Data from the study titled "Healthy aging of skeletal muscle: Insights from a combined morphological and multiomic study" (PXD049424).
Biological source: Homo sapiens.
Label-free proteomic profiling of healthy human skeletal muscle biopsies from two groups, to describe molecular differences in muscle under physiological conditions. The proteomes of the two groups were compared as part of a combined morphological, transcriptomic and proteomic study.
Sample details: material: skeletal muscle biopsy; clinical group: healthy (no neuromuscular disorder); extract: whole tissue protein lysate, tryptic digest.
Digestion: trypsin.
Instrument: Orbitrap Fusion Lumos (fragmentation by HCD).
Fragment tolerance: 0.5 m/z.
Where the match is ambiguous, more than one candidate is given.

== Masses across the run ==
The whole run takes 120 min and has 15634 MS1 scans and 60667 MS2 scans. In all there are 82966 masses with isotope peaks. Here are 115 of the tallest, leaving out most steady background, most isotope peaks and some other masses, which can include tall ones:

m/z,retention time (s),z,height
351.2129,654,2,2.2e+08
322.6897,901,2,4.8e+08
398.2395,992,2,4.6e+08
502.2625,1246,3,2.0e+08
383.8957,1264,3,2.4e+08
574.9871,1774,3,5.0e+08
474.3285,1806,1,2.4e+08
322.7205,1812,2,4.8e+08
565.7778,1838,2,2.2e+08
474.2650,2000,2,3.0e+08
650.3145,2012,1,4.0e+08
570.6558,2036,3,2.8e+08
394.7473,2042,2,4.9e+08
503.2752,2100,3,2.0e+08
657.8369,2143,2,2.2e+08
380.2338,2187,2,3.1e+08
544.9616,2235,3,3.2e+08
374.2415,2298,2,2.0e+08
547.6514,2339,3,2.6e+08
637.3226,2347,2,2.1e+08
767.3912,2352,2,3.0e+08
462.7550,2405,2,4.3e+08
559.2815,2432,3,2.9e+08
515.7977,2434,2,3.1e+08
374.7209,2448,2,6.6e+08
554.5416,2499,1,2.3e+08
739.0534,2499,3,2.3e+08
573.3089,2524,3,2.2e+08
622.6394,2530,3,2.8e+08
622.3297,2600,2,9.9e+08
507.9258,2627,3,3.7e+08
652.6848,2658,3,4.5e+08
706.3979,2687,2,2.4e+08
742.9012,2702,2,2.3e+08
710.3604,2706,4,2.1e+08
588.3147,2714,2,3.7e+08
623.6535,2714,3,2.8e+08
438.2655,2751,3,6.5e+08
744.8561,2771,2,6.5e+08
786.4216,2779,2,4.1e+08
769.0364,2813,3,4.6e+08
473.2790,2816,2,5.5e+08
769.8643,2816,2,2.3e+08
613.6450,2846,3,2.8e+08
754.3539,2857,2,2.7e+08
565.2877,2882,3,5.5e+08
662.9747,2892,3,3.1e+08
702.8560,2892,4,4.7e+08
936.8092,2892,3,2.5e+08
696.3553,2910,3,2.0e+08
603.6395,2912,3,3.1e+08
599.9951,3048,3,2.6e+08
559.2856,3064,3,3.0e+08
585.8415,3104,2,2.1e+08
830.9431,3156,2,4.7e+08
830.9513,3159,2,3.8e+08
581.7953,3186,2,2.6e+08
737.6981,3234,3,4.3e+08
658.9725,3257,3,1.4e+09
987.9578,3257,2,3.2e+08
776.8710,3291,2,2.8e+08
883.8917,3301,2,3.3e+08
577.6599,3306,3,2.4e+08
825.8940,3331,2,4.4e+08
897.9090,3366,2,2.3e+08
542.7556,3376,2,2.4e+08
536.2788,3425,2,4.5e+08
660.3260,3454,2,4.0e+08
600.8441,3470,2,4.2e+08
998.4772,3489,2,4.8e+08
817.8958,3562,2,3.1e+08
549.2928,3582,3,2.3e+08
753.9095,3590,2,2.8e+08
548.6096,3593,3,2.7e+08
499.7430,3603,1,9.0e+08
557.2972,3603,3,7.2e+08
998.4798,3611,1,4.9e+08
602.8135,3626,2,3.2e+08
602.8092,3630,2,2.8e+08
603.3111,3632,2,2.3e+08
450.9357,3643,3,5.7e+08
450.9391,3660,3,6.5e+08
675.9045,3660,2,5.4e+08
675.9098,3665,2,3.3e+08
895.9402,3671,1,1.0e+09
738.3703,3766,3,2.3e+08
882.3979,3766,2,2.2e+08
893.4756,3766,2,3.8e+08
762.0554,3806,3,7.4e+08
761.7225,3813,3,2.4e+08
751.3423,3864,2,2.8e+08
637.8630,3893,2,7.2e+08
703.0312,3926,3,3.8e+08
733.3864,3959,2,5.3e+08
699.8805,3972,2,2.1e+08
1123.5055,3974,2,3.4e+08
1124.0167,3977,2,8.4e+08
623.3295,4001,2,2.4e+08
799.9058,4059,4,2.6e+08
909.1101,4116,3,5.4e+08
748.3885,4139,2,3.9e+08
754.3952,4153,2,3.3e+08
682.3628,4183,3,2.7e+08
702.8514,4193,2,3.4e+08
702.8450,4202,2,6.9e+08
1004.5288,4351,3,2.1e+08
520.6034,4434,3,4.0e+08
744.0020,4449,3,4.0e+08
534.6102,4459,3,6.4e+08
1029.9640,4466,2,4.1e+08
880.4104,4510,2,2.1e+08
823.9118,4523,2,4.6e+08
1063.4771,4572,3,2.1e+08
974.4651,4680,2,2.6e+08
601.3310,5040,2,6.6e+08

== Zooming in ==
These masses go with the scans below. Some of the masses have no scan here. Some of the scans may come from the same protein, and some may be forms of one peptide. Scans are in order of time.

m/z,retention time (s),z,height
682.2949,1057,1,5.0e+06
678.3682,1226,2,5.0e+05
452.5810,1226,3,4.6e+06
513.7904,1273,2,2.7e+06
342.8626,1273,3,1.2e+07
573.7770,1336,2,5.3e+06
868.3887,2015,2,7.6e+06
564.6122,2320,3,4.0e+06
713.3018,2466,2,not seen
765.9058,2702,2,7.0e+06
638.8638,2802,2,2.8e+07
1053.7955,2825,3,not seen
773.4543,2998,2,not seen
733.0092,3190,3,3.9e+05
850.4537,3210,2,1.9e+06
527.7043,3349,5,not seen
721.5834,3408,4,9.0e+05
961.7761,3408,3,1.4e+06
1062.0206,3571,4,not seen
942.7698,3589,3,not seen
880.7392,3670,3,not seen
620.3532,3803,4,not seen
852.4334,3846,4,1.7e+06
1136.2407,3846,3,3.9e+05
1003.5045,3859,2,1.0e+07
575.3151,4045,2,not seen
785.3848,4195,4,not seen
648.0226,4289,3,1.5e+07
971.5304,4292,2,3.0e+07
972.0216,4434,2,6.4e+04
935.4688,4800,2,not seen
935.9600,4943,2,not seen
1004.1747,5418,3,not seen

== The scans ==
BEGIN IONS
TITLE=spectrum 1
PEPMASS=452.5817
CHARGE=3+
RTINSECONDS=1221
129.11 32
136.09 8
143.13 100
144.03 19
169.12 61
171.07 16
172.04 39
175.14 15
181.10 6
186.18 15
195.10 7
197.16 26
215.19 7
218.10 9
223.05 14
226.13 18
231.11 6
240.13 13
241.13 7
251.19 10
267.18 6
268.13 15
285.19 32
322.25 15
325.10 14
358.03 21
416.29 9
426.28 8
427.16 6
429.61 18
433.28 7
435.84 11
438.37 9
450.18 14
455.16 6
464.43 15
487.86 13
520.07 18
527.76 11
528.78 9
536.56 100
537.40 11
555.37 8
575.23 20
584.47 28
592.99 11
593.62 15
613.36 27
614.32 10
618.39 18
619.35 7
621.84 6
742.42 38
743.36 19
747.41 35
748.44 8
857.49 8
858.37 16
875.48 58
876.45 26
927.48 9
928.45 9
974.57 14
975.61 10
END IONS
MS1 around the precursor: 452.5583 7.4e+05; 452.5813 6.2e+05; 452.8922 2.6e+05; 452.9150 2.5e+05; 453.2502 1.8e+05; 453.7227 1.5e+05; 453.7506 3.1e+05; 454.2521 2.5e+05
First choice: NGLPVQESDRLK
Assignment confidence: almost certain
Other contenders: -
Source protein: Myosin-binding protein C, slow-type (MYBPC1, Q00872)
What each peak is: y3 at 416.29, y5 at 618.39, y6 at 747.41, y7 at 875.48, y7++ at 438.37, y8 at 974.57, y8++ at 487.86, y9++ at 536.56, y10++ at 592.99, y11++ at 621.84, b2 at 172.04, b3 at 285.19, b3++ at 143.13, y1-H2O at 129.11, y7-H2O at 857.49, b3-H2O at 267.18, b3-NH3 at 268.13, y5 iso1 at 619.35, y6 iso1 at 748.44, y7 iso1 at 876.45, y8 iso1 at 975.61

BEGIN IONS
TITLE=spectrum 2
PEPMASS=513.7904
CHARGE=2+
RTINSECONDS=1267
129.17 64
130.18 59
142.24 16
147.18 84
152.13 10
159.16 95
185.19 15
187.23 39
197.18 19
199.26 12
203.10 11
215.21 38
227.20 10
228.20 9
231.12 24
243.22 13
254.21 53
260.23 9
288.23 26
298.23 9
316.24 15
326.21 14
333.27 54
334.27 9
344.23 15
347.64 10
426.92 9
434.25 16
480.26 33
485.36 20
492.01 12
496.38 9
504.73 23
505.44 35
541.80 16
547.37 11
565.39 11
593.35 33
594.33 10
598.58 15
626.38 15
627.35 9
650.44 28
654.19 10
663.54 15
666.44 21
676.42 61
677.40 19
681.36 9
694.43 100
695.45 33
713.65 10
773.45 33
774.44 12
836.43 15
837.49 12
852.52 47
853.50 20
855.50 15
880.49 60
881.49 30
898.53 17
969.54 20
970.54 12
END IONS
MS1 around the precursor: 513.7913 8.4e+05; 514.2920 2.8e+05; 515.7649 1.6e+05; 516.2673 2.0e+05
First choice: PRPELTWK
Assignment confidence: almost certain
Other contenders: -
Source protein: Myosin-binding protein C, slow-type (MYBPC1, Q00872)
What each peak is: y1 at 147.18, y2 at 333.27, y3 at 434.25, y4 at 547.37, y5 at 676.42, y6 at 773.45, b2 at 254.21, b4 at 480.26, b5 at 593.35, b6 at 694.43, b7 at 880.49, y1-H2O at 129.17, y2-NH3 at 316.24, a5 at 565.39, a6 at 666.44, precursor-H2O++ at 504.73, imm. W at 159.16, b5 iso1 at 594.33, b6 iso1 at 695.45, y6 iso1 at 774.44, b7 iso1 at 881.49

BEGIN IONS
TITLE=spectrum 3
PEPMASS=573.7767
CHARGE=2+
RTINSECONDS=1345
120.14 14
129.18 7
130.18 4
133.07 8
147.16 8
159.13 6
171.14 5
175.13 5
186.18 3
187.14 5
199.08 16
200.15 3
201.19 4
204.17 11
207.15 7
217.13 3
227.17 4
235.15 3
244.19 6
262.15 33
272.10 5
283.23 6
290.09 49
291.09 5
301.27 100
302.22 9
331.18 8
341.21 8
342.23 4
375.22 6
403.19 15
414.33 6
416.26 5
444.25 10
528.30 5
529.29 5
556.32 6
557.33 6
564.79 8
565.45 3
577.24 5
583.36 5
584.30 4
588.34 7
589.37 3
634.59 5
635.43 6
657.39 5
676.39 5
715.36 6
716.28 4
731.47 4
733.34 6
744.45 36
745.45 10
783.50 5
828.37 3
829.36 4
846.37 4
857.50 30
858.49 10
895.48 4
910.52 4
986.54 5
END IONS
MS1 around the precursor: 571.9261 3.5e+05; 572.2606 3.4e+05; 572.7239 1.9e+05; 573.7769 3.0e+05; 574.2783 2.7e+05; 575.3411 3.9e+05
First choice: C[Carbamidomethyl]EISENIPGK
Assignment confidence: almost certain
Other contenders: -
Source protein: Myosin-binding protein C, slow-type (MYBPC1, Q00872)
What each peak is: y1 at 147.16, y2 at 204.17, y3 at 301.27, y4 at 414.33, y5 at 528.30, y6 at 657.39, y7 at 744.45, y8 at 857.50, y9 at 986.54, b2 at 290.09, b3 at 403.19, b6 at 733.34, b7 at 846.37, y1-H2O at 129.18, y2-H2O at 186.18, y2-NH3 at 187.14, y3-H2O at 283.23, b2-H2O at 272.10, b6-H2O at 715.36, b7-H2O at 828.37, b7-NH3 at 829.36, a1 at 133.07, a2 at 262.15, a3 at 375.22, precursor-H2O++ at 564.79, y7 iso1 at 745.45, y8 iso1 at 858.49

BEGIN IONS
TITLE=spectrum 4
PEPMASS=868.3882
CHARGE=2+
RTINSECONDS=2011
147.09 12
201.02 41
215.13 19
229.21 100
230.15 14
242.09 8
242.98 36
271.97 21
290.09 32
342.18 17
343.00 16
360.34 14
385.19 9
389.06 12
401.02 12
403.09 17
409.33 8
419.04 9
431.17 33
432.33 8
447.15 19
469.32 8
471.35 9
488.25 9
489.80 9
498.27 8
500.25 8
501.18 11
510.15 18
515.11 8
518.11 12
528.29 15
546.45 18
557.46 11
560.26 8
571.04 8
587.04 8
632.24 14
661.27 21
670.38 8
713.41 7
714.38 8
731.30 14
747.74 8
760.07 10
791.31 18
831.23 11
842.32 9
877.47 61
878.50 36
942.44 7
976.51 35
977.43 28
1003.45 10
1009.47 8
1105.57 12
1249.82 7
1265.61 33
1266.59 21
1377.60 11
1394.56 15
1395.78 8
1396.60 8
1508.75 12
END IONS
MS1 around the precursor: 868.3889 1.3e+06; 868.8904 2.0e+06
First choice: VELEC[Carbamidomethyl]EVSEDDANVK
Assignment confidence: almost certain
Other contenders: -
Source protein: Myosin-binding protein C, slow-type (MYBPC1, Q00872)
What each peak is: y1 at 147.09, y3 at 360.34, y4 at 431.17, y5 at 546.45, y6 at 661.27, y8 at 877.47, y9 at 976.51, y10 at 1105.57, y11 at 1265.61, y12 at 1394.56, b2 at 229.21, b3 at 342.18, b4 at 471.35, y5-H2O at 528.29, y12-NH3 at 1377.60, a2 at 201.02, y4 iso1 at 432.33, y8 iso1 at 878.50, y11 iso1 at 1266.59

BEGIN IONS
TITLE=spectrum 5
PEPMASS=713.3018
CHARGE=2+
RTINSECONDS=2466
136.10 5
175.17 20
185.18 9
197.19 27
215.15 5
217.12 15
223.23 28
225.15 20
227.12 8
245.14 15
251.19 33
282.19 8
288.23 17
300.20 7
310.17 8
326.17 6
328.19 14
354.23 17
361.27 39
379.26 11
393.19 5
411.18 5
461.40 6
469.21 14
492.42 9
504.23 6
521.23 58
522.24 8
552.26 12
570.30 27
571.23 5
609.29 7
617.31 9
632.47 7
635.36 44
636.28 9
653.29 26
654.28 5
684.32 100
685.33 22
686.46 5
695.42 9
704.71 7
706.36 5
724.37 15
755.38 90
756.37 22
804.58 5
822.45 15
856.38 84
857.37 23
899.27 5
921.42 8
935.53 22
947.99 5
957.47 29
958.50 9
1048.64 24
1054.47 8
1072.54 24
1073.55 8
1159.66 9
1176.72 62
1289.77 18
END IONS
First choice: [Gln->pyro-Glu]-QLEDTTAYC[Carbamidomethyl]GER
Assignment confidence: almost certain
Other contenders: -
Source protein: Myosin-binding protein C, slow-type (MYBPC1, Q00872)
What each peak is: y1 at 175.17, y3 at 361.27, y4 at 521.23, y5 at 684.32, y6 at 755.38, y7 at 856.38, y8 at 957.47, y9 at 1072.54, b2 at 225.15, b3 at 354.23, b4 at 469.21, b5 at 570.30, y4-NH3 at 504.23, y9-H2O at 1054.47, b5-H2O at 552.26, b6-H2O at 653.29, b7-H2O at 724.37, a2 at 197.19, a3 at 326.17, imm. Y at 136.10, y4 iso1 at 522.24, b5 iso1 at 571.23, y5 iso1 at 685.33, y6 iso1 at 756.37, y7 iso1 at 857.37, y8 iso1 at 958.50, y9 iso1 at 1073.55

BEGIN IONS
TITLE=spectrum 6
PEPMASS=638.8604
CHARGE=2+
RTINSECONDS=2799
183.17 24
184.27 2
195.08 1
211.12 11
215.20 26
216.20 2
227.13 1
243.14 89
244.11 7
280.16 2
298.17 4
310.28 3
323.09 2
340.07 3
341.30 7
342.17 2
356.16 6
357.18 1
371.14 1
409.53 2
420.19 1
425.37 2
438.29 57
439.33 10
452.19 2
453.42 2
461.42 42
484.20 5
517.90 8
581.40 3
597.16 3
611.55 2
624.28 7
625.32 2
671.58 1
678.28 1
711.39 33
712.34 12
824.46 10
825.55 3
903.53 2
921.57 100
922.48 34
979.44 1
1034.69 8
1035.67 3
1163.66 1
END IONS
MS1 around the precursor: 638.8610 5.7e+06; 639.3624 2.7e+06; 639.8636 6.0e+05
First choice: LEIPISGEPPPK
Assignment confidence: almost certain
Other contenders: -
Source protein: Myosin-binding protein C, slow-type (MYBPC1, Q00872)
What each peak is: y3 at 341.30, y4 at 438.29, y6 at 624.28, y7 at 711.39, y8 at 824.46, y9 at 921.57, y9++ at 461.42, y10 at 1034.69, y10++ at 517.90, b2 at 243.14, b4 at 453.42, y3-H2O at 323.09, y9-H2O at 903.53, a2 at 215.20, a4 at 425.37, y4 iso1 at 439.33, y6 iso1 at 625.32, y7 iso1 at 712.34, y8 iso1 at 825.55, y9 iso1 at 922.48, y10 iso1 at 1035.67

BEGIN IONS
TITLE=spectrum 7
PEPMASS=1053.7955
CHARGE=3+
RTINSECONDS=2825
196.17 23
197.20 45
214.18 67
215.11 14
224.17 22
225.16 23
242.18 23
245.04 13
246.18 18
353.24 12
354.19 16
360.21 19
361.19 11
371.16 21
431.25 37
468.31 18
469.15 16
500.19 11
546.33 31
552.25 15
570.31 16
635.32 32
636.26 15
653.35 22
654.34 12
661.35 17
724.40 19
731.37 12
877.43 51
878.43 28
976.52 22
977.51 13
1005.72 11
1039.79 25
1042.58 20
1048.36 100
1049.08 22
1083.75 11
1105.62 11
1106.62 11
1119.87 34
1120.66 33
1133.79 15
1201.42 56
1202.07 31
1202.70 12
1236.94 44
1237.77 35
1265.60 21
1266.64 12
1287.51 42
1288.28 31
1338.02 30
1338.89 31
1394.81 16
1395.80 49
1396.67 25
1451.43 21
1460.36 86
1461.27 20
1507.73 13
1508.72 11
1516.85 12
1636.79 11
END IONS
Against scan 4, this peptide measures about 1423.60 Da heavier. The peaks in common include that scan's y3, y4, y5, y6, y8, y9, y10 and y11.
First choice: QLEDTTAYC[Carbamidomethyl]GERVELEC[Carbamidomethyl]EVSEDDANVK
Assignment confidence: almost certain
Other contenders: -
Source protein: Myosin-binding protein C, slow-type (MYBPC1, Q00872)
What each peak is: y2 at 246.18, y3 at 360.21, y4 at 431.25, y5 at 546.33, y6 at 661.35, y8 at 877.43, y9 at 976.52, y10 at 1105.62, y11 at 1265.60, y13 at 1507.73, y14 at 1636.79, y18++ at 1039.79, y19++ at 1119.87, y20++ at 1201.42, y21++ at 1236.94, y22++ at 1287.51, y23++ at 1338.02, b2 at 242.18, b3 at 371.16, b2-H2O at 224.17, b2-NH3 at 225.16, b3-H2O at 353.24, b3-NH3 at 354.19, b4-H2O at 468.31, b18-H2O++ at 1083.75, a2 at 214.18, a7 at 731.37, b5-NH3 or b10++ at 570.31, y12 or y24++ at 1394.81, y8 iso1 at 878.43, y9 iso1 at 977.51, y11 iso1 at 1266.64, y13 iso1 at 1508.72

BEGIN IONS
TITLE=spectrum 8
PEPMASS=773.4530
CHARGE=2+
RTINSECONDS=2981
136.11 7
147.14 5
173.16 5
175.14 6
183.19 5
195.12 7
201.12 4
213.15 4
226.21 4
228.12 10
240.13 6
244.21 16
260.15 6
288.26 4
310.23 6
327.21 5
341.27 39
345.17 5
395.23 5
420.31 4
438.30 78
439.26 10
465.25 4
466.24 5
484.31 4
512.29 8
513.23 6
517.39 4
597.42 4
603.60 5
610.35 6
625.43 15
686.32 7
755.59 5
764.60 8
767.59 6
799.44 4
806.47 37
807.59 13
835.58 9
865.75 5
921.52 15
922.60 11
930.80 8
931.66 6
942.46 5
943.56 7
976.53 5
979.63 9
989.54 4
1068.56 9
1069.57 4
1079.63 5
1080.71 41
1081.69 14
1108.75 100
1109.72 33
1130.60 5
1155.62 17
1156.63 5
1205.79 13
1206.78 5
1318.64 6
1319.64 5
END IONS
Relative to scan 6, the neutral mass is about 269.19 Da heavier. Shared peaks include that scan's y3, y4 and y9. Moved by the same mass: that scan's b2 to 512.29 (b4 here).
First choice: LRLEIPISGEPPPK
Assignment confidence: almost certain
Other contenders: -
Source protein: Myosin-binding protein C, slow-type (MYBPC1, Q00872)
What each peak is: y1 at 147.14, y2 at 244.21, y3 at 341.27, y4 at 438.30, y9 at 921.52, b4 at 512.29, b5 at 625.43, b7 at 835.58, b8 at 922.60, b9 at 979.63, b10 at 1108.75, b11 at 1205.79, y2-H2O at 226.21, y4-H2O at 420.31, y8-H2O at 806.47, a4 at 484.31, a5 at 597.42, a10 at 1080.71, precursor-H2O++ at 764.60, y4 iso1 at 439.26, y8-H2O iso1 at 807.59, b10 iso1 at 1109.72, b11 iso1 at 1206.78

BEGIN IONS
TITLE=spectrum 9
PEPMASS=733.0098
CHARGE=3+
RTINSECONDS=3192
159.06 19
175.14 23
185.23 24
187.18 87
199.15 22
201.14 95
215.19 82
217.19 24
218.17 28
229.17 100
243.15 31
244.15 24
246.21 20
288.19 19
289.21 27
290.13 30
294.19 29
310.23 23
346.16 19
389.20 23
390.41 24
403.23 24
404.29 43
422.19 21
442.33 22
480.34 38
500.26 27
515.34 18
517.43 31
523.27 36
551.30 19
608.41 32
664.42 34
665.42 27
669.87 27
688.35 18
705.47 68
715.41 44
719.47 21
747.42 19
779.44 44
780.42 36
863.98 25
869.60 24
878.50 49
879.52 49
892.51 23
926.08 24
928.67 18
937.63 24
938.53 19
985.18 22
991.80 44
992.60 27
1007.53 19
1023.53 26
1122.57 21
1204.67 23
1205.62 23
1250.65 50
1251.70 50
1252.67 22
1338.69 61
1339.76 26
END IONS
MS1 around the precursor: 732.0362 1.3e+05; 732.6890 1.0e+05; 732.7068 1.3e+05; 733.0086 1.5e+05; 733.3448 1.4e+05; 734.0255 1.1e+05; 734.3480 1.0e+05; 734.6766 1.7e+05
Compared with scan 4, the neutral mass is about 461.25 Da heavier. Recurring here: scan 4's b2. Moved by the same mass: that scan's y1 to 608.41 (y4 here), y4 to 892.51 (y7 here), y5 to 1007.53 (y8 here), y6 to 1122.57 (y9 here), y8 to 1338.69 (y11 here).
First choice: VELEC[Carbamidomethyl]EVSEDDANVKWFK
Assignment confidence: almost certain
Other contenders: -
Source protein: Myosin-binding protein C, slow-type (MYBPC1, Q00872)
What each peak is: y2 at 294.19, y3 at 480.34, y4 at 608.41, y7 at 892.51, y8 at 1007.53, y9 at 1122.57, y11 at 1338.69, y11++ at 669.87, y12++ at 719.47, y13+++ at 523.27, y14++ at 863.98, y15++ at 928.67, y16++ at 985.18, b2 at 229.17, a2 at 201.14, imm. W at 159.06, y11 iso1 at 1339.76

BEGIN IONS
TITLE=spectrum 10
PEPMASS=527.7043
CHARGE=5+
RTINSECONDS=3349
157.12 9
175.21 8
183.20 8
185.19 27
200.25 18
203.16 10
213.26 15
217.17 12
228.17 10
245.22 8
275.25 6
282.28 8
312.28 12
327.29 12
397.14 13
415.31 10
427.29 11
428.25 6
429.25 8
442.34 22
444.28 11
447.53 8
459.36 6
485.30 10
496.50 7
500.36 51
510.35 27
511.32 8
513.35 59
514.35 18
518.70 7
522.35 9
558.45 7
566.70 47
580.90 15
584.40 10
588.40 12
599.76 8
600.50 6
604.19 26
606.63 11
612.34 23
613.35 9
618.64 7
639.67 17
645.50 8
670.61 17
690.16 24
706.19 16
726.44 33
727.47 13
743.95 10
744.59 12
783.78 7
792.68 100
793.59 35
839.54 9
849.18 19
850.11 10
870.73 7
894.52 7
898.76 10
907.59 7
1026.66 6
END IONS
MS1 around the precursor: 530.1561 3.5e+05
First choice: RVGEAVNLVIPFQGKPRPELTWK
Assignment confidence: almost certain
Other contenders: -
Source protein: Myosin-binding protein C, slow-type (MYBPC1, Q00872)
What each peak is: y8 at 1026.66, y10++ at 606.63, y11++ at 670.61, y11+++ at 447.53, y12++ at 743.95, y13++ at 792.68, y14++ at 849.18, y14+++ at 566.70, y15++ at 898.76, b3++ at 157.12, b4 at 442.34, b5 at 513.35, b6 at 612.34, b7 at 726.44, b8 at 839.54, a2 at 228.17, a5 at 485.30, a6 at 584.40, b5 iso1 at 514.35, b6 iso1 at 613.35, b7 iso1 at 727.47

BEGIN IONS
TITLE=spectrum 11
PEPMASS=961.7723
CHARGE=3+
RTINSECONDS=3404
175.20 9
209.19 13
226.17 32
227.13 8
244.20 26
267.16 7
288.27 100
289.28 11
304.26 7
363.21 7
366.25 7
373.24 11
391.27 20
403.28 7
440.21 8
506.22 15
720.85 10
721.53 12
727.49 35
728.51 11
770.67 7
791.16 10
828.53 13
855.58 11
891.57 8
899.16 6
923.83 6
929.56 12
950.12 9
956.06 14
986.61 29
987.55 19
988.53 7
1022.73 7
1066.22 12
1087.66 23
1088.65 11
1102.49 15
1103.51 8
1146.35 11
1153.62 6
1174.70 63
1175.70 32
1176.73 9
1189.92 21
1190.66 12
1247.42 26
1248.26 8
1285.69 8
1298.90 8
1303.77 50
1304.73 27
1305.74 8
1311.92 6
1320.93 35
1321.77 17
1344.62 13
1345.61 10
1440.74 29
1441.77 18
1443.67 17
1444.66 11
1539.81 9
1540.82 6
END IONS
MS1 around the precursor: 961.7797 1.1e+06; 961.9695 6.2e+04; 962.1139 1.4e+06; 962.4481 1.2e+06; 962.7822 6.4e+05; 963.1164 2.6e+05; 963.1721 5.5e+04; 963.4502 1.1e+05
First choice: DKFDSC[Carbamidomethyl]SFDLEVHESTGTTPNIDIR
Assignment confidence: almost certain
Other contenders: -
Source protein: Myosin-binding protein C, slow-type (MYBPC1, Q00872)
What each peak is: y1 at 175.20, y2 at 288.27, y3 at 403.28, y6 at 727.49, y7 at 828.53, y8 at 929.56, y9 at 986.61, y10 at 1087.66, y11 at 1174.70, y12 at 1303.77, y13 at 1440.74, y13++ at 720.85, y14 at 1539.81, y14++ at 770.67, y16++ at 891.57, y18++ at 1022.73, y19++ at 1066.22, y20++ at 1146.35, y21++ at 1189.92, y22++ at 1247.42, y23++ at 1320.93, y24+++ at 923.83, b2 at 244.20, b3 at 391.27, b4 at 506.22, b9 at 1102.49, b11 at 1344.62, b12 at 1443.67, b13++ at 791.16, b14++ at 855.58, b15++ at 899.16, b23++ at 1298.90, y12-H2O at 1285.69, b2-H2O at 226.17, b3-H2O at 373.24, a3 at 363.21, precursor-H2O+++ at 956.06, y6 iso1 at 728.51, y10 iso1 at 1088.65, b9 iso1 at 1103.51, y11 iso1 at 1175.70, y12 iso1 at 1304.73, b11 iso1 at 1345.61, y13 iso1 at 1441.77, b12 iso1 at 1444.66, y14 iso1 at 1540.82

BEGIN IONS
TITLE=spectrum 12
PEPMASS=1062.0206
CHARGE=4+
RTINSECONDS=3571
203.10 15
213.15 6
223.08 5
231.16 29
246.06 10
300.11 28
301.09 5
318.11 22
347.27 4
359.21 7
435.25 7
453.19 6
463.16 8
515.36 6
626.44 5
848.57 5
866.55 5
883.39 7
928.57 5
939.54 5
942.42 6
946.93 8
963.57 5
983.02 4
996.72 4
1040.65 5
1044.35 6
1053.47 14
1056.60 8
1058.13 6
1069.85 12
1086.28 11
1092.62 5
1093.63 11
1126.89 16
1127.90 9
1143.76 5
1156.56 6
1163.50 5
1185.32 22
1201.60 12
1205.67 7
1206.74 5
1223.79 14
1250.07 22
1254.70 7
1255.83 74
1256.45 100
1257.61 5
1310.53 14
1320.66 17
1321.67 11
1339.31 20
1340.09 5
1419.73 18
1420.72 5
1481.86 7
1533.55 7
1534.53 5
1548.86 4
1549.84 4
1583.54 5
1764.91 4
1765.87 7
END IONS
First choice: TESYPDSSTLVIDIAERDDSGVYHINLKNEAGEAHASIK
Assignment confidence: highly likely
Other contenders: -
Source protein: Myosin-binding protein C, slow-type (MYBPC1, Q00872)
What each peak is: y3 at 347.27, y6 at 626.44, y9 at 883.39, y12 at 1254.70, y14 at 1481.86, y20++ at 1069.85, y26+++ at 946.93, y28++ at 1533.55, y30+++ at 1093.63, y35+++ at 1255.83, y37+++ at 1339.31, b2 at 231.16, b3 at 318.11, b17++ at 939.54, b2-H2O at 213.15, b3-H2O at 300.11, b4-H2O at 463.16, a2 at 203.10, a10 at 1053.47, y35-H2O+++ or y35-NH3+++ at 1250.07

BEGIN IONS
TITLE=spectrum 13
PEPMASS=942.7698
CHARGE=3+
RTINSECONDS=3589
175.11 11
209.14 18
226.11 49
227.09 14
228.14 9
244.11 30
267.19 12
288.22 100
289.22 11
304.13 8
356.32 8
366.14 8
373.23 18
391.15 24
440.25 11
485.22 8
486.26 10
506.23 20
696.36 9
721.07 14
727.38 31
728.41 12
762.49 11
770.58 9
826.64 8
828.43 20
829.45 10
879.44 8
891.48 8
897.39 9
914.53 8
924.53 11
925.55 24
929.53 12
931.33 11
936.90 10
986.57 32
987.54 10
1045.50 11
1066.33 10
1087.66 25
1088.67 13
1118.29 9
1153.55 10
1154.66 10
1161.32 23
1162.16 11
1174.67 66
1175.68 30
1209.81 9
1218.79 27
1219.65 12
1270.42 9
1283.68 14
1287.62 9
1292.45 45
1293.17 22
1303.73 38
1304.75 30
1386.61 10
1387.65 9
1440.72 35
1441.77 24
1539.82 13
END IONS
Compared with scan 11, the neutral mass is about 57.01 Da lighter. The peaks in common include that scan's y11, y12, y13, y13++, y14, y14++, y16++ and y19++. Moved by the same mass, divided by the ion's charge: scan 11's b9 to 1045.50, b11 to 1287.62, b12 to 1386.61, b13++ to 762.49, y21++ to 1161.32.
First choice: DKFDSCSFDLEVHESTGTTPNIDIR
Assignment confidence: almost certain
Other contenders: -
Source protein: Myosin-binding protein C, slow-type (MYBPC1, Q00872)
What each peak is: y1 at 175.11, y2 at 288.22, y6 at 727.38, y7 at 828.43, y8 at 929.53, y9 at 986.57, y10 at 1087.66, y11 at 1174.67, y12 at 1303.73, y13 at 1440.72, y13++ at 721.07, y14 at 1539.82, y14++ at 770.58, y16++ at 891.48, y19++ at 1066.33, y21++ at 1161.32, y22++ at 1218.79, y23++ at 1292.45, b2 at 244.11, b3 at 391.15, b4 at 506.23, b6 at 696.36, b9 at 1045.50, b11 at 1287.62, b12 at 1386.61, b13++ at 762.49, b2-H2O at 226.11, b3-H2O at 373.23, b11-NH3 or b23++ at 1270.42, precursor-H2O+++ at 936.90, y6 iso1 at 728.41, y7 iso1 at 829.45, y9 iso1 at 987.54, y10 iso1 at 1088.67, y11 iso1 at 1175.68, y12 iso1 at 1304.75, b12 iso1 at 1387.65, y13 iso1 at 1441.77

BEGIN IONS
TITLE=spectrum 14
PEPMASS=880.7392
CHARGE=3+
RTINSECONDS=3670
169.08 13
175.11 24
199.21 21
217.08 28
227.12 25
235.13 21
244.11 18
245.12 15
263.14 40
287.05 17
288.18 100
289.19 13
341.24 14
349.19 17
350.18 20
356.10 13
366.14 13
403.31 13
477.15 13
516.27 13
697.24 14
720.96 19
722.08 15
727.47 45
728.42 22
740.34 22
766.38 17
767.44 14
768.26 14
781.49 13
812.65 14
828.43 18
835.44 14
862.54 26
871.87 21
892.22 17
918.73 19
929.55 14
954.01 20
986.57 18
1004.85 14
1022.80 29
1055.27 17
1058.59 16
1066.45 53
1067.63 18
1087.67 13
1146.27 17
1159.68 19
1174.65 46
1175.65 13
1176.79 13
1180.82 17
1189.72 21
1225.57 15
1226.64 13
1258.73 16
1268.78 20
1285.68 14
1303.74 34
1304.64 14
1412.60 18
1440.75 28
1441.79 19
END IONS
Compared with scan 13, the neutral mass is about 186.09 Da lighter. Recurring here: that scan's y8, y9, y10, y11, y12, y13, y13++ and y19++.
First choice: FDSC[Carbamidomethyl]SFDLEVHESTGTTPNIDIR
Assignment confidence: almost certain
Other contenders: -
Source protein: Myosin-binding protein C, slow-type (MYBPC1, Q00872)
What each peak is: y1 at 175.11, y2 at 288.18, y3 at 403.31, y4 at 516.27, y6 at 727.47, y8 at 929.55, y9 at 986.57, y10 at 1087.67, y11 at 1174.65, y12 at 1303.74, y13 at 1440.75, y13++ at 720.96, y18++ at 1022.80, y19++ at 1066.45, y20++ at 1146.27, y21++ at 1189.72, b2 at 263.14, b3 at 350.18, y12-H2O at 1285.68, a2 at 235.13, y6 iso1 at 728.42, y11 iso1 at 1175.65, y12 iso1 at 1304.64, y13 iso1 at 1441.79

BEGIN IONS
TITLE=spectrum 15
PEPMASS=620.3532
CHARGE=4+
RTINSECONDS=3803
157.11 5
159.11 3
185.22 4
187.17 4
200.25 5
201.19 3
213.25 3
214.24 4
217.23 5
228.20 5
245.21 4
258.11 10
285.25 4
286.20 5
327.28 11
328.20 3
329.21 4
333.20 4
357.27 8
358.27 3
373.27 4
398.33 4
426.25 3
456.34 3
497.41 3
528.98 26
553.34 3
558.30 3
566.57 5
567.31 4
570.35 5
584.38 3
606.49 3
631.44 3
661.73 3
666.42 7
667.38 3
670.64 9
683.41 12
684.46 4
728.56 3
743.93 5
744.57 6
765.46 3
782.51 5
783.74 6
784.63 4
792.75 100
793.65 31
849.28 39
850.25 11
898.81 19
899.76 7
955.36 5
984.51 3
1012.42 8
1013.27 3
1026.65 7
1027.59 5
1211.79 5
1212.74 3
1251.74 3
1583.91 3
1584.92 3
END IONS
Against scan 10, the neutral mass is about 156.10 Da lighter. Recurring here: scan 10's y8, y10++, y11++, y12++, y13++, y14++ and y15++. Shifted by that mass: scan 10's b4 to 286.20 (b3 here), b5 to 357.27 (b4 here), b6 to 456.34 (b5 here), b7 to 570.35 (b6 here), b8 to 683.41 (b7 here).
First choice: VGEAVNLVIPFQGKPRPELTWK
Assignment confidence: almost certain
Other contenders: -
Source protein: Myosin-binding protein C, slow-type (MYBPC1, Q00872)
What each peak is: y2 at 333.20, y8 at 1026.65, y10 at 1211.79, y10++ at 606.49, y11++ at 670.64, y12++ at 743.93, y13 at 1583.91, y13++ at 792.75, y13+++ at 528.98, y14++ at 849.28, y15++ at 898.81, y16++ at 955.36, y17++ at 1012.42, b2 at 157.11, b3 at 286.20, b4 at 357.27, b5 at 456.34, b6 at 570.35, b7 at 683.41, b8 at 782.51, b6-NH3 at 553.34, b7-NH3 at 666.42, b8-NH3 at 765.46, a3 at 258.11, a4 at 329.21, imm. W at 159.11, b4 iso1 at 358.27, b7-NH3 iso1 at 667.38, b7 iso1 at 684.46, y8 iso1 at 1027.59, y10 iso1 at 1212.74, y13 iso1 at 1584.92

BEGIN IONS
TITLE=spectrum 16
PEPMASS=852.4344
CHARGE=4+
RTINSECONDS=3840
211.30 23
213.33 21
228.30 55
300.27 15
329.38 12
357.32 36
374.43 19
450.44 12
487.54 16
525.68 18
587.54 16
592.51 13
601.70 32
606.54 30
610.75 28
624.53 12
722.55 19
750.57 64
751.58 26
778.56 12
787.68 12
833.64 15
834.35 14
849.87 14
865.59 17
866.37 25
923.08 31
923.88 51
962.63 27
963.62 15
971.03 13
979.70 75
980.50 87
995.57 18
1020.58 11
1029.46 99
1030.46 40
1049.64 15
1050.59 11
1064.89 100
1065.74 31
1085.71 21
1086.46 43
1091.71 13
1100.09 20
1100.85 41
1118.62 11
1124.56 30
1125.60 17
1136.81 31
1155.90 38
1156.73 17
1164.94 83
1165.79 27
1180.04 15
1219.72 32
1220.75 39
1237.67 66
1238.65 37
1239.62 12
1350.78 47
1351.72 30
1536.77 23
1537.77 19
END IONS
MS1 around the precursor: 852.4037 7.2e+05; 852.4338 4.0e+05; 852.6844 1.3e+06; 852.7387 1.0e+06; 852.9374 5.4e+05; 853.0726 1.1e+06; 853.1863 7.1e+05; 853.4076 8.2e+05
First choice: IRTESYPDSSTLVIDIAERDDSGVYHINLK
Assignment confidence: almost certain
Other contenders: -
Source protein: Myosin-binding protein C, slow-type (MYBPC1, Q00872)
What each peak is: y3 at 374.43, y4 at 487.54, y5 at 624.53, y6 at 787.68, y15++ at 865.59, y16++ at 923.08, y17++ at 979.70, y18++ at 1029.46, y19++ at 1085.71, b5 at 587.54, b6 at 750.57, b8 at 962.63, b9 at 1049.64, b9++ at 525.68, b11 at 1237.67, b12 at 1350.78, y5-H2O at 606.54, b10-H2O at 1118.62, b11-H2O at 1219.72, a6 at 722.55, y21++ or b21-H2O++ at 1180.04, b6 iso1 at 751.58, b8 iso1 at 963.62, b9 iso1 at 1050.59, b11 iso1 at 1238.65, b12 iso1 at 1351.72

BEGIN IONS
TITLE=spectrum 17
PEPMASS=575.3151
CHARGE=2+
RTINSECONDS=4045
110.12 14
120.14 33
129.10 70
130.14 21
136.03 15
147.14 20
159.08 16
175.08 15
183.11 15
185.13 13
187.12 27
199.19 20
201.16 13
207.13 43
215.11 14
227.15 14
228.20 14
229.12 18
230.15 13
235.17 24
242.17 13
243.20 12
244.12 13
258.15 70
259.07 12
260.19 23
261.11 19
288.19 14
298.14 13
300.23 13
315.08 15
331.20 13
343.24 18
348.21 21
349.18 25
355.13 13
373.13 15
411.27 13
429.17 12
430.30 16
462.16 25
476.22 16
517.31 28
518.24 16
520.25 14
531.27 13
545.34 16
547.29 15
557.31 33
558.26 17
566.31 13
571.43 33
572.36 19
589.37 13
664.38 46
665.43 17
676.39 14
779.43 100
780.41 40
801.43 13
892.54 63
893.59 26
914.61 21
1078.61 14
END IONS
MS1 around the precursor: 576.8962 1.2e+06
First choice: AGELDFSGLLK
Assignment confidence: almost certain
Other contenders: -
Source protein: Myosin-binding protein C, slow-type (MYBPC1, Q00872) (or a close relative)
What each peak is: y1 at 147.14, y2 at 260.19, y4 at 430.30, y5 at 517.31, y6 at 664.38, y7 at 779.43, y8 at 892.54, y10 at 1078.61, b2 at 129.10, b3 at 258.15, y2-H2O at 242.17, a4 at 343.24, precursor-H2O++ at 566.31, imm. F at 120.14, y6 iso1 at 665.43, y7 iso1 at 780.41, y8 iso1 at 893.59

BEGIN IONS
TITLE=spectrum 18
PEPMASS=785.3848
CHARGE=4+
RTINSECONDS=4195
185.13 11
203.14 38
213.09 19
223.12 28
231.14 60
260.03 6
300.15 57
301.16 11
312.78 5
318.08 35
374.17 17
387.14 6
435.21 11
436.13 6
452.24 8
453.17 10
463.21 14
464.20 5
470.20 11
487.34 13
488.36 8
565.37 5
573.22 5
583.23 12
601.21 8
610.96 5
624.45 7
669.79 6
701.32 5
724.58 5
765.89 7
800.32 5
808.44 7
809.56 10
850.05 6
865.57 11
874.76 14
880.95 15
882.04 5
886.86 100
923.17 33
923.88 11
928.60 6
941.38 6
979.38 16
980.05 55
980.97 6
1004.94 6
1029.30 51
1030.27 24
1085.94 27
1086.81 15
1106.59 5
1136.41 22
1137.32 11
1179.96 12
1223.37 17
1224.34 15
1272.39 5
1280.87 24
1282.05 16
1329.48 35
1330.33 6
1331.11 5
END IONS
First choice: TESYPDSSTLVIDIAER[Deamidated]DDSGVYHINLK
Assignment confidence: less likely
Other contenders: TESYPDSSTLVIDIAERDDSGVYHINLK selected as M+1 [less likely]
Source protein: Myosin-binding protein C, slow-type (MYBPC1, Q00872), if the peptide is right
What each peak is (best match): y2 at 260.03, y3 at 374.17, y4 at 487.34, y5 at 624.45, y5++ at 312.78, y10++ at 573.22, y14++ at 809.56, y16++ at 923.17, y17++ at 980.05, y18++ at 1029.30, y19++ at 1085.94, y19+++ at 724.58, y20++ at 1136.41, y21++ at 1179.96, y22++ at 1223.37, y24++ at 1329.48, y24+++ at 886.86, y25+++ at 941.38, b2 at 231.14, b3 at 318.08, y4-NH3 at 470.20, b2-H2O at 213.09, b3-H2O at 300.15, b4-H2O at 463.21, a2 at 203.14, a4 at 453.17, b4-H2O iso1 at 464.20

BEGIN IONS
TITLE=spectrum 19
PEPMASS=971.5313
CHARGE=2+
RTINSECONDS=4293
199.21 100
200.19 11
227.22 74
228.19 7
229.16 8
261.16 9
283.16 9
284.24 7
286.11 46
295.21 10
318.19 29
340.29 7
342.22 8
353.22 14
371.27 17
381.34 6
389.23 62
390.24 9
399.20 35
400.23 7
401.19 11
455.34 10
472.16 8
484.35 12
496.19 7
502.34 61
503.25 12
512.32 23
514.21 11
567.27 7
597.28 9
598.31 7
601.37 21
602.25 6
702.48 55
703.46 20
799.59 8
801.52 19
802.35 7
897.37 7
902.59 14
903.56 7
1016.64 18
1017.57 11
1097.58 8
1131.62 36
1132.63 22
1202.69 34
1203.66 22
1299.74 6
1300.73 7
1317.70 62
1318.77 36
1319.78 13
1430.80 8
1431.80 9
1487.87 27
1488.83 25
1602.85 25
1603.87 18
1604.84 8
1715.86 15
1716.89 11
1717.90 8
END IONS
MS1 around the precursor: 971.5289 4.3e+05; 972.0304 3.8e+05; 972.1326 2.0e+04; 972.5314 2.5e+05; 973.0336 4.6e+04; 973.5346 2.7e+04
First choice: IILDGLDADNTVTVIAGNK
Assignment confidence: almost certain
Other contenders: -
Source protein: Myosin-binding protein C, slow-type (MYBPC1, Q00872)
What each peak is: y2 at 261.16, y3 at 318.19, y4 at 389.23, y5 at 502.34, y6 at 601.37, y7 at 702.48, y8 at 801.52, y9 at 902.59, y10 at 1016.64, y11 at 1131.62, y12 at 1202.69, y13 at 1317.70, y14 at 1430.80, y15 at 1487.87, y16 at 1602.85, y17 at 1715.86, b2 at 227.22, b3 at 340.29, b4 at 455.34, b5 at 512.32, y4-H2O at 371.27, y13-H2O at 1299.74, y13-NH3 at 1300.73, a2 at 199.21, a5 or y5-H2O at 484.35, y4 iso1 at 390.24, y5 iso1 at 503.25, y6 iso1 at 602.25, y7 iso1 at 703.46, y8 iso1 at 802.35, y9 iso1 at 903.56, y10 iso1 at 1017.57, y11 iso1 at 1132.63, y12 iso1 at 1203.66, y13 iso1 at 1318.77, y15 iso1 at 1488.83, y16 iso1 at 1603.87, y17 iso1 at 1716.89

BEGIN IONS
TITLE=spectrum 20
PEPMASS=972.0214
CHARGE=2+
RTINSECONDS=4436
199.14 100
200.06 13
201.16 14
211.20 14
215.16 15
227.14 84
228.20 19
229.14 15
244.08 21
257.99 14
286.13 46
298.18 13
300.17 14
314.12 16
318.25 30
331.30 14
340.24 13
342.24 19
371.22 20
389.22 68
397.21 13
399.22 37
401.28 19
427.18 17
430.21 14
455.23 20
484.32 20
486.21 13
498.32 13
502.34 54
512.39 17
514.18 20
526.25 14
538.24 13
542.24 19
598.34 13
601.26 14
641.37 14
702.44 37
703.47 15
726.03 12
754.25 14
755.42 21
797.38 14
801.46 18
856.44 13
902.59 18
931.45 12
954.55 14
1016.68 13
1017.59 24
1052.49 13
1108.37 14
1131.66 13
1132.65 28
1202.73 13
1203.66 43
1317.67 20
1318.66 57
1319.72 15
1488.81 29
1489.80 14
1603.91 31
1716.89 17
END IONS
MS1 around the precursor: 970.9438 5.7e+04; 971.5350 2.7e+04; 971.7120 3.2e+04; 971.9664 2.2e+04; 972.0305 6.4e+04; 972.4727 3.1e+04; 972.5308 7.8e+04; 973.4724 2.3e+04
Against scan 19, the neutral mass is about 0.98 Da heavier. Recurring here: scan 19's b5, y3, y4, y5, y6, y7, y8 and y9.
First choice: IILDGLDADN[Deamidated]TVTVIAGNK
Assignment confidence: highly likely
Other contenders: -
Source protein: Myosin-binding protein C, slow-type (MYBPC1, Q00872)
What each peak is: y3 at 318.25, y4 at 389.22, y5 at 502.34, y6 at 601.26, y7 at 702.44, y8 at 801.46, y9 at 902.59, y10 at 1017.59, y11 at 1132.65, y12 at 1203.66, y13 at 1318.66, y15 at 1488.81, y16 at 1603.91, y17 at 1716.89, b2 at 227.14, b3 at 340.24, b4 at 455.23, b5 at 512.39, y2-NH3 at 244.08, y3-H2O at 300.17, y4-H2O at 371.22, a2 at 199.14, a5 or y5-H2O at 484.32, y7 iso1 at 703.47, y13 iso1 at 1319.72, y15 iso1 at 1489.80

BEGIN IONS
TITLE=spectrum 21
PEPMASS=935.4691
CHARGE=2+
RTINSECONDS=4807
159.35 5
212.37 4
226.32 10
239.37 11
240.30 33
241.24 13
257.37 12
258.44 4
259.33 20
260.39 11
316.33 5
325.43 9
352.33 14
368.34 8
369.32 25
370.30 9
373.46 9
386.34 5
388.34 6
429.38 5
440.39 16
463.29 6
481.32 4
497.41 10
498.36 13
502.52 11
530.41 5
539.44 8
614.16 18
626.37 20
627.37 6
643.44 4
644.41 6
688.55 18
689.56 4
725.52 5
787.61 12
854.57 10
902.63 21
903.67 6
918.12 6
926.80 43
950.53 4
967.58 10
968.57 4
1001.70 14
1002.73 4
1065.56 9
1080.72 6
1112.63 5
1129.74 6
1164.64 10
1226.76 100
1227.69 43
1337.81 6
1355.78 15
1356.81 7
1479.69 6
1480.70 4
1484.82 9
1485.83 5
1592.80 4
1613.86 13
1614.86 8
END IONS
First choice: QQEEEPQVDVWELLK
Assignment confidence: almost certain
Other contenders: -
Source protein: Myosin-binding protein C, slow-type (MYBPC1, Q00872)
What each peak is: y3 at 373.46, y4 at 502.52, y5 at 688.55, y6 at 787.61, y7 at 902.63, y8 at 1001.70, y9 at 1129.74, y10 at 1226.76, y10++ at 614.16, y11 at 1355.78, y12 at 1484.82, y13 at 1613.86, b2 at 257.37, b3 at 386.34, b5 at 644.41, y9-NH3 at 1112.63, y11-H2O at 1337.81, b2-H2O at 239.37, b2-NH3 at 240.30, b3-H2O at 368.34, b3-NH3 at 369.32, b4-H2O at 497.41, b4-NH3 at 498.36, b5-H2O at 626.37, b8-H2O at 950.53, b9-H2O at 1065.56, b10-H2O at 1164.64, b12-H2O at 1479.69, b13-H2O at 1592.80, precursor-H2O++ at 926.80, imm. W at 159.35, y5 iso1 at 689.56, y7 iso1 at 903.67, y8 iso1 at 1002.73, y10 iso1 at 1227.69, y11 iso1 at 1356.81, y12 iso1 at 1485.83, y13 iso1 at 1614.86

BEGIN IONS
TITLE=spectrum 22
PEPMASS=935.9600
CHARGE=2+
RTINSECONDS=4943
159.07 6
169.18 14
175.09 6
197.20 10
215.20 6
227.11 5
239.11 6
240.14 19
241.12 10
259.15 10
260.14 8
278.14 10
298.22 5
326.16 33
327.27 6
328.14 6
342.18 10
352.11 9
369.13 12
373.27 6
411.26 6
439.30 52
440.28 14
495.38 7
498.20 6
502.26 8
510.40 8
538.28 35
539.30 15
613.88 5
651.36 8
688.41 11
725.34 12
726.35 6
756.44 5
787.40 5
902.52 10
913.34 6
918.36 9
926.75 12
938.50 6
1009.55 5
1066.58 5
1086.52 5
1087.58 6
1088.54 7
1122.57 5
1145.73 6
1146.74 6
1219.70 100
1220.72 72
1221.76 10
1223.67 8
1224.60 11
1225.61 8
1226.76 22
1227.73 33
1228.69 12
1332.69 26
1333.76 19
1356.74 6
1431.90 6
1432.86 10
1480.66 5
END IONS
First choice: Q[Deamidated]QEEEPQVDVWELLK
Assignment confidence: about even
Other contenders: QQ[Deamidated]EEEPQVDVWELLK [less likely]; QQEEEPQ[Deamidated]VDVWELLK [less likely]; QQEEEPQVDVWELLK selected as M+1 [less likely]
Source protein: Myosin-binding protein C, slow-type (MYBPC1, Q00872), if the peptide is right
What each peak is (best match): y3 at 373.27, y4 at 502.26, y5 at 688.41, y6 at 787.40, y7 at 902.52, y10 at 1226.76, y10++ at 613.88, b2-H2O at 240.14, b3-H2O at 369.13, b4-H2O at 498.20, b6-NH3 at 725.34, b9-H2O at 1066.58, b12-H2O at 1480.66, precursor-H2O++ at 926.75, imm. W at 159.07, b6-NH3 iso1 at 726.35

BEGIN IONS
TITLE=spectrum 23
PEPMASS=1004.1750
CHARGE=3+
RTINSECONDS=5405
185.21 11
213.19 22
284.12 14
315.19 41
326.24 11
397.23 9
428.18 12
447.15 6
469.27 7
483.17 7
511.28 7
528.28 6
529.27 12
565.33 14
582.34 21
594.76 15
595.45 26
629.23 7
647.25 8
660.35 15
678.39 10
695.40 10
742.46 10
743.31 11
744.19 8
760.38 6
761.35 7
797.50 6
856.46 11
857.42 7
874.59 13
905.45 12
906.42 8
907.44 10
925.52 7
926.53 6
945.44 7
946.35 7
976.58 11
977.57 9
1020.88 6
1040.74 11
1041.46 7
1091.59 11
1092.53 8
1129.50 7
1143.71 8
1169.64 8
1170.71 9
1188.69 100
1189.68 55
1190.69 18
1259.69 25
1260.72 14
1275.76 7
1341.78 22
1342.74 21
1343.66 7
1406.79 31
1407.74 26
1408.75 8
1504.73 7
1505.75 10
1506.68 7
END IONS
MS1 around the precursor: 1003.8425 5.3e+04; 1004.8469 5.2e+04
First choice: LVIANALTEDEGDYVFAPDAYNVTLPAK selected as M+1
Assignment confidence: highly likely
Other contenders: -
Source protein: Myosin-binding protein C, slow-type (MYBPC1, Q00872)
What each peak is: y3 at 315.19, y4 at 428.18, y5 at 529.27, y7 at 742.46, y8 at 905.45, y9 at 976.58, y10 at 1091.59, y11 at 1188.69, y11++ at 594.76, y12 at 1259.69, y13 at 1406.79, y14 at 1505.75, b2 at 213.19, b3 at 326.24, b4 at 397.23, b6 at 582.34, b7 at 695.40, b9 at 925.52, b11 at 1169.64, b13 at 1341.78, b14 at 1504.73, y11-H2O at 1170.71, b6-NH3 at 565.33, b7-NH3 at 678.39, b9-H2O at 907.44, a2 at 185.21, y8 iso1 at 906.42, y10 iso1 at 1092.53, y11 iso1 at 1189.68, y12 iso1 at 1260.72, y13 iso1 at 1407.74, y14 iso1 at 1506.68

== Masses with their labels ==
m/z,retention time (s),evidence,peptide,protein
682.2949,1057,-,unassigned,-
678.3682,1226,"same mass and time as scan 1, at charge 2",NGLPVQESDRLK,MYBPC1
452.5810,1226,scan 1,NGLPVQESDRLK,MYBPC1
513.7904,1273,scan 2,PRPELTWK,MYBPC1
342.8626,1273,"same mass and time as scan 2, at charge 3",PRPELTWK,MYBPC1
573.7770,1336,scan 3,C[Carbamidomethyl]EISENIPGK,MYBPC1
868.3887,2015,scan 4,VELEC[Carbamidomethyl]EVSEDDANVK,MYBPC1
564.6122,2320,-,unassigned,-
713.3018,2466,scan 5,[Gln->pyro-Glu]-QLEDTTAYC[Carbamidomethyl]GER,MYBPC1
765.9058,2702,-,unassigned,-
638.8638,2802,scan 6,LEIPISGEPPPK,MYBPC1
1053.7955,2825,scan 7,QLEDTTAYC[Carbamidomethyl]GERVELEC[Carbamidomethyl]EVSEDDANVK,MYBPC1
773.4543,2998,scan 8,LRLEIPISGEPPPK,MYBPC1
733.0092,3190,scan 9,VELEC[Carbamidomethyl]EVSEDDANVKWFK,MYBPC1
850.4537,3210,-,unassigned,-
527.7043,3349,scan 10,RVGEAVNLVIPFQGKPRPELTWK,MYBPC1
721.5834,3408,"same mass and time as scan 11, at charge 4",DKFDSC[Carbamidomethyl]SFDLEVHESTGTTPNIDIR,MYBPC1
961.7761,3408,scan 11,DKFDSC[Carbamidomethyl]SFDLEVHESTGTTPNIDIR,MYBPC1
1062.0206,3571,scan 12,TESYPDSSTLVIDIAERDDSGVYHINLKNEAGEAHASIK,MYBPC1
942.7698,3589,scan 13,DKFDSCSFDLEVHESTGTTPNIDIR,MYBPC1
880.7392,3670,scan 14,FDSC[Carbamidomethyl]SFDLEVHESTGTTPNIDIR,MYBPC1
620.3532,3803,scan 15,VGEAVNLVIPFQGKPRPELTWK,MYBPC1
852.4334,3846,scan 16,IRTESYPDSSTLVIDIAERDDSGVYHINLK,MYBPC1
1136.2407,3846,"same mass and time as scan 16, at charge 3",IRTESYPDSSTLVIDIAERDDSGVYHINLK,MYBPC1
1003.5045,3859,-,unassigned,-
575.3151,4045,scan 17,AGELDFSGLLK,MYBPC1 (or a close relative)
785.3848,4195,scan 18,TESYPDSSTLVIDIAER[Deamidated]DDSGVYHINLK (only a guess),"MYBPC1, if the peptide is right"
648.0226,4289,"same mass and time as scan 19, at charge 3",IILDGLDADNTVTVIAGNK,MYBPC1
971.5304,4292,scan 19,IILDGLDADNTVTVIAGNK,MYBPC1
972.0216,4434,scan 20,IILDGLDADN[Deamidated]TVTVIAGNK,MYBPC1
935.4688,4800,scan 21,QQEEEPQVDVWELLK,MYBPC1
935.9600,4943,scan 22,Q[Deamidated]QEEEPQVDVWELLK (only a guess),"MYBPC1, if the peptide is right"
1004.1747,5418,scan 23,LVIANALTEDEGDYVFAPDAYNVTLPAK selected as M+1,MYBPC1

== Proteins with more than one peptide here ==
- Scans 1, 2, 3, 4, 5, 6, 7, 8, 9, 10, 11, 12, 13, 14, 15, 16, 17, 19, 20, 21 and 23: 19 peptides of Myosin-binding protein C, slow-type (MYBPC1, Q00872). These scans cover residues 148-172, 185-195, 201-215, 347-376, 454-463, 467-478, 488-515, 524-556, 573-613 and 852-874 of its 1141 residues. 1 of the peptides could also come from a close relative. Scans 18 and 22 may belong here too.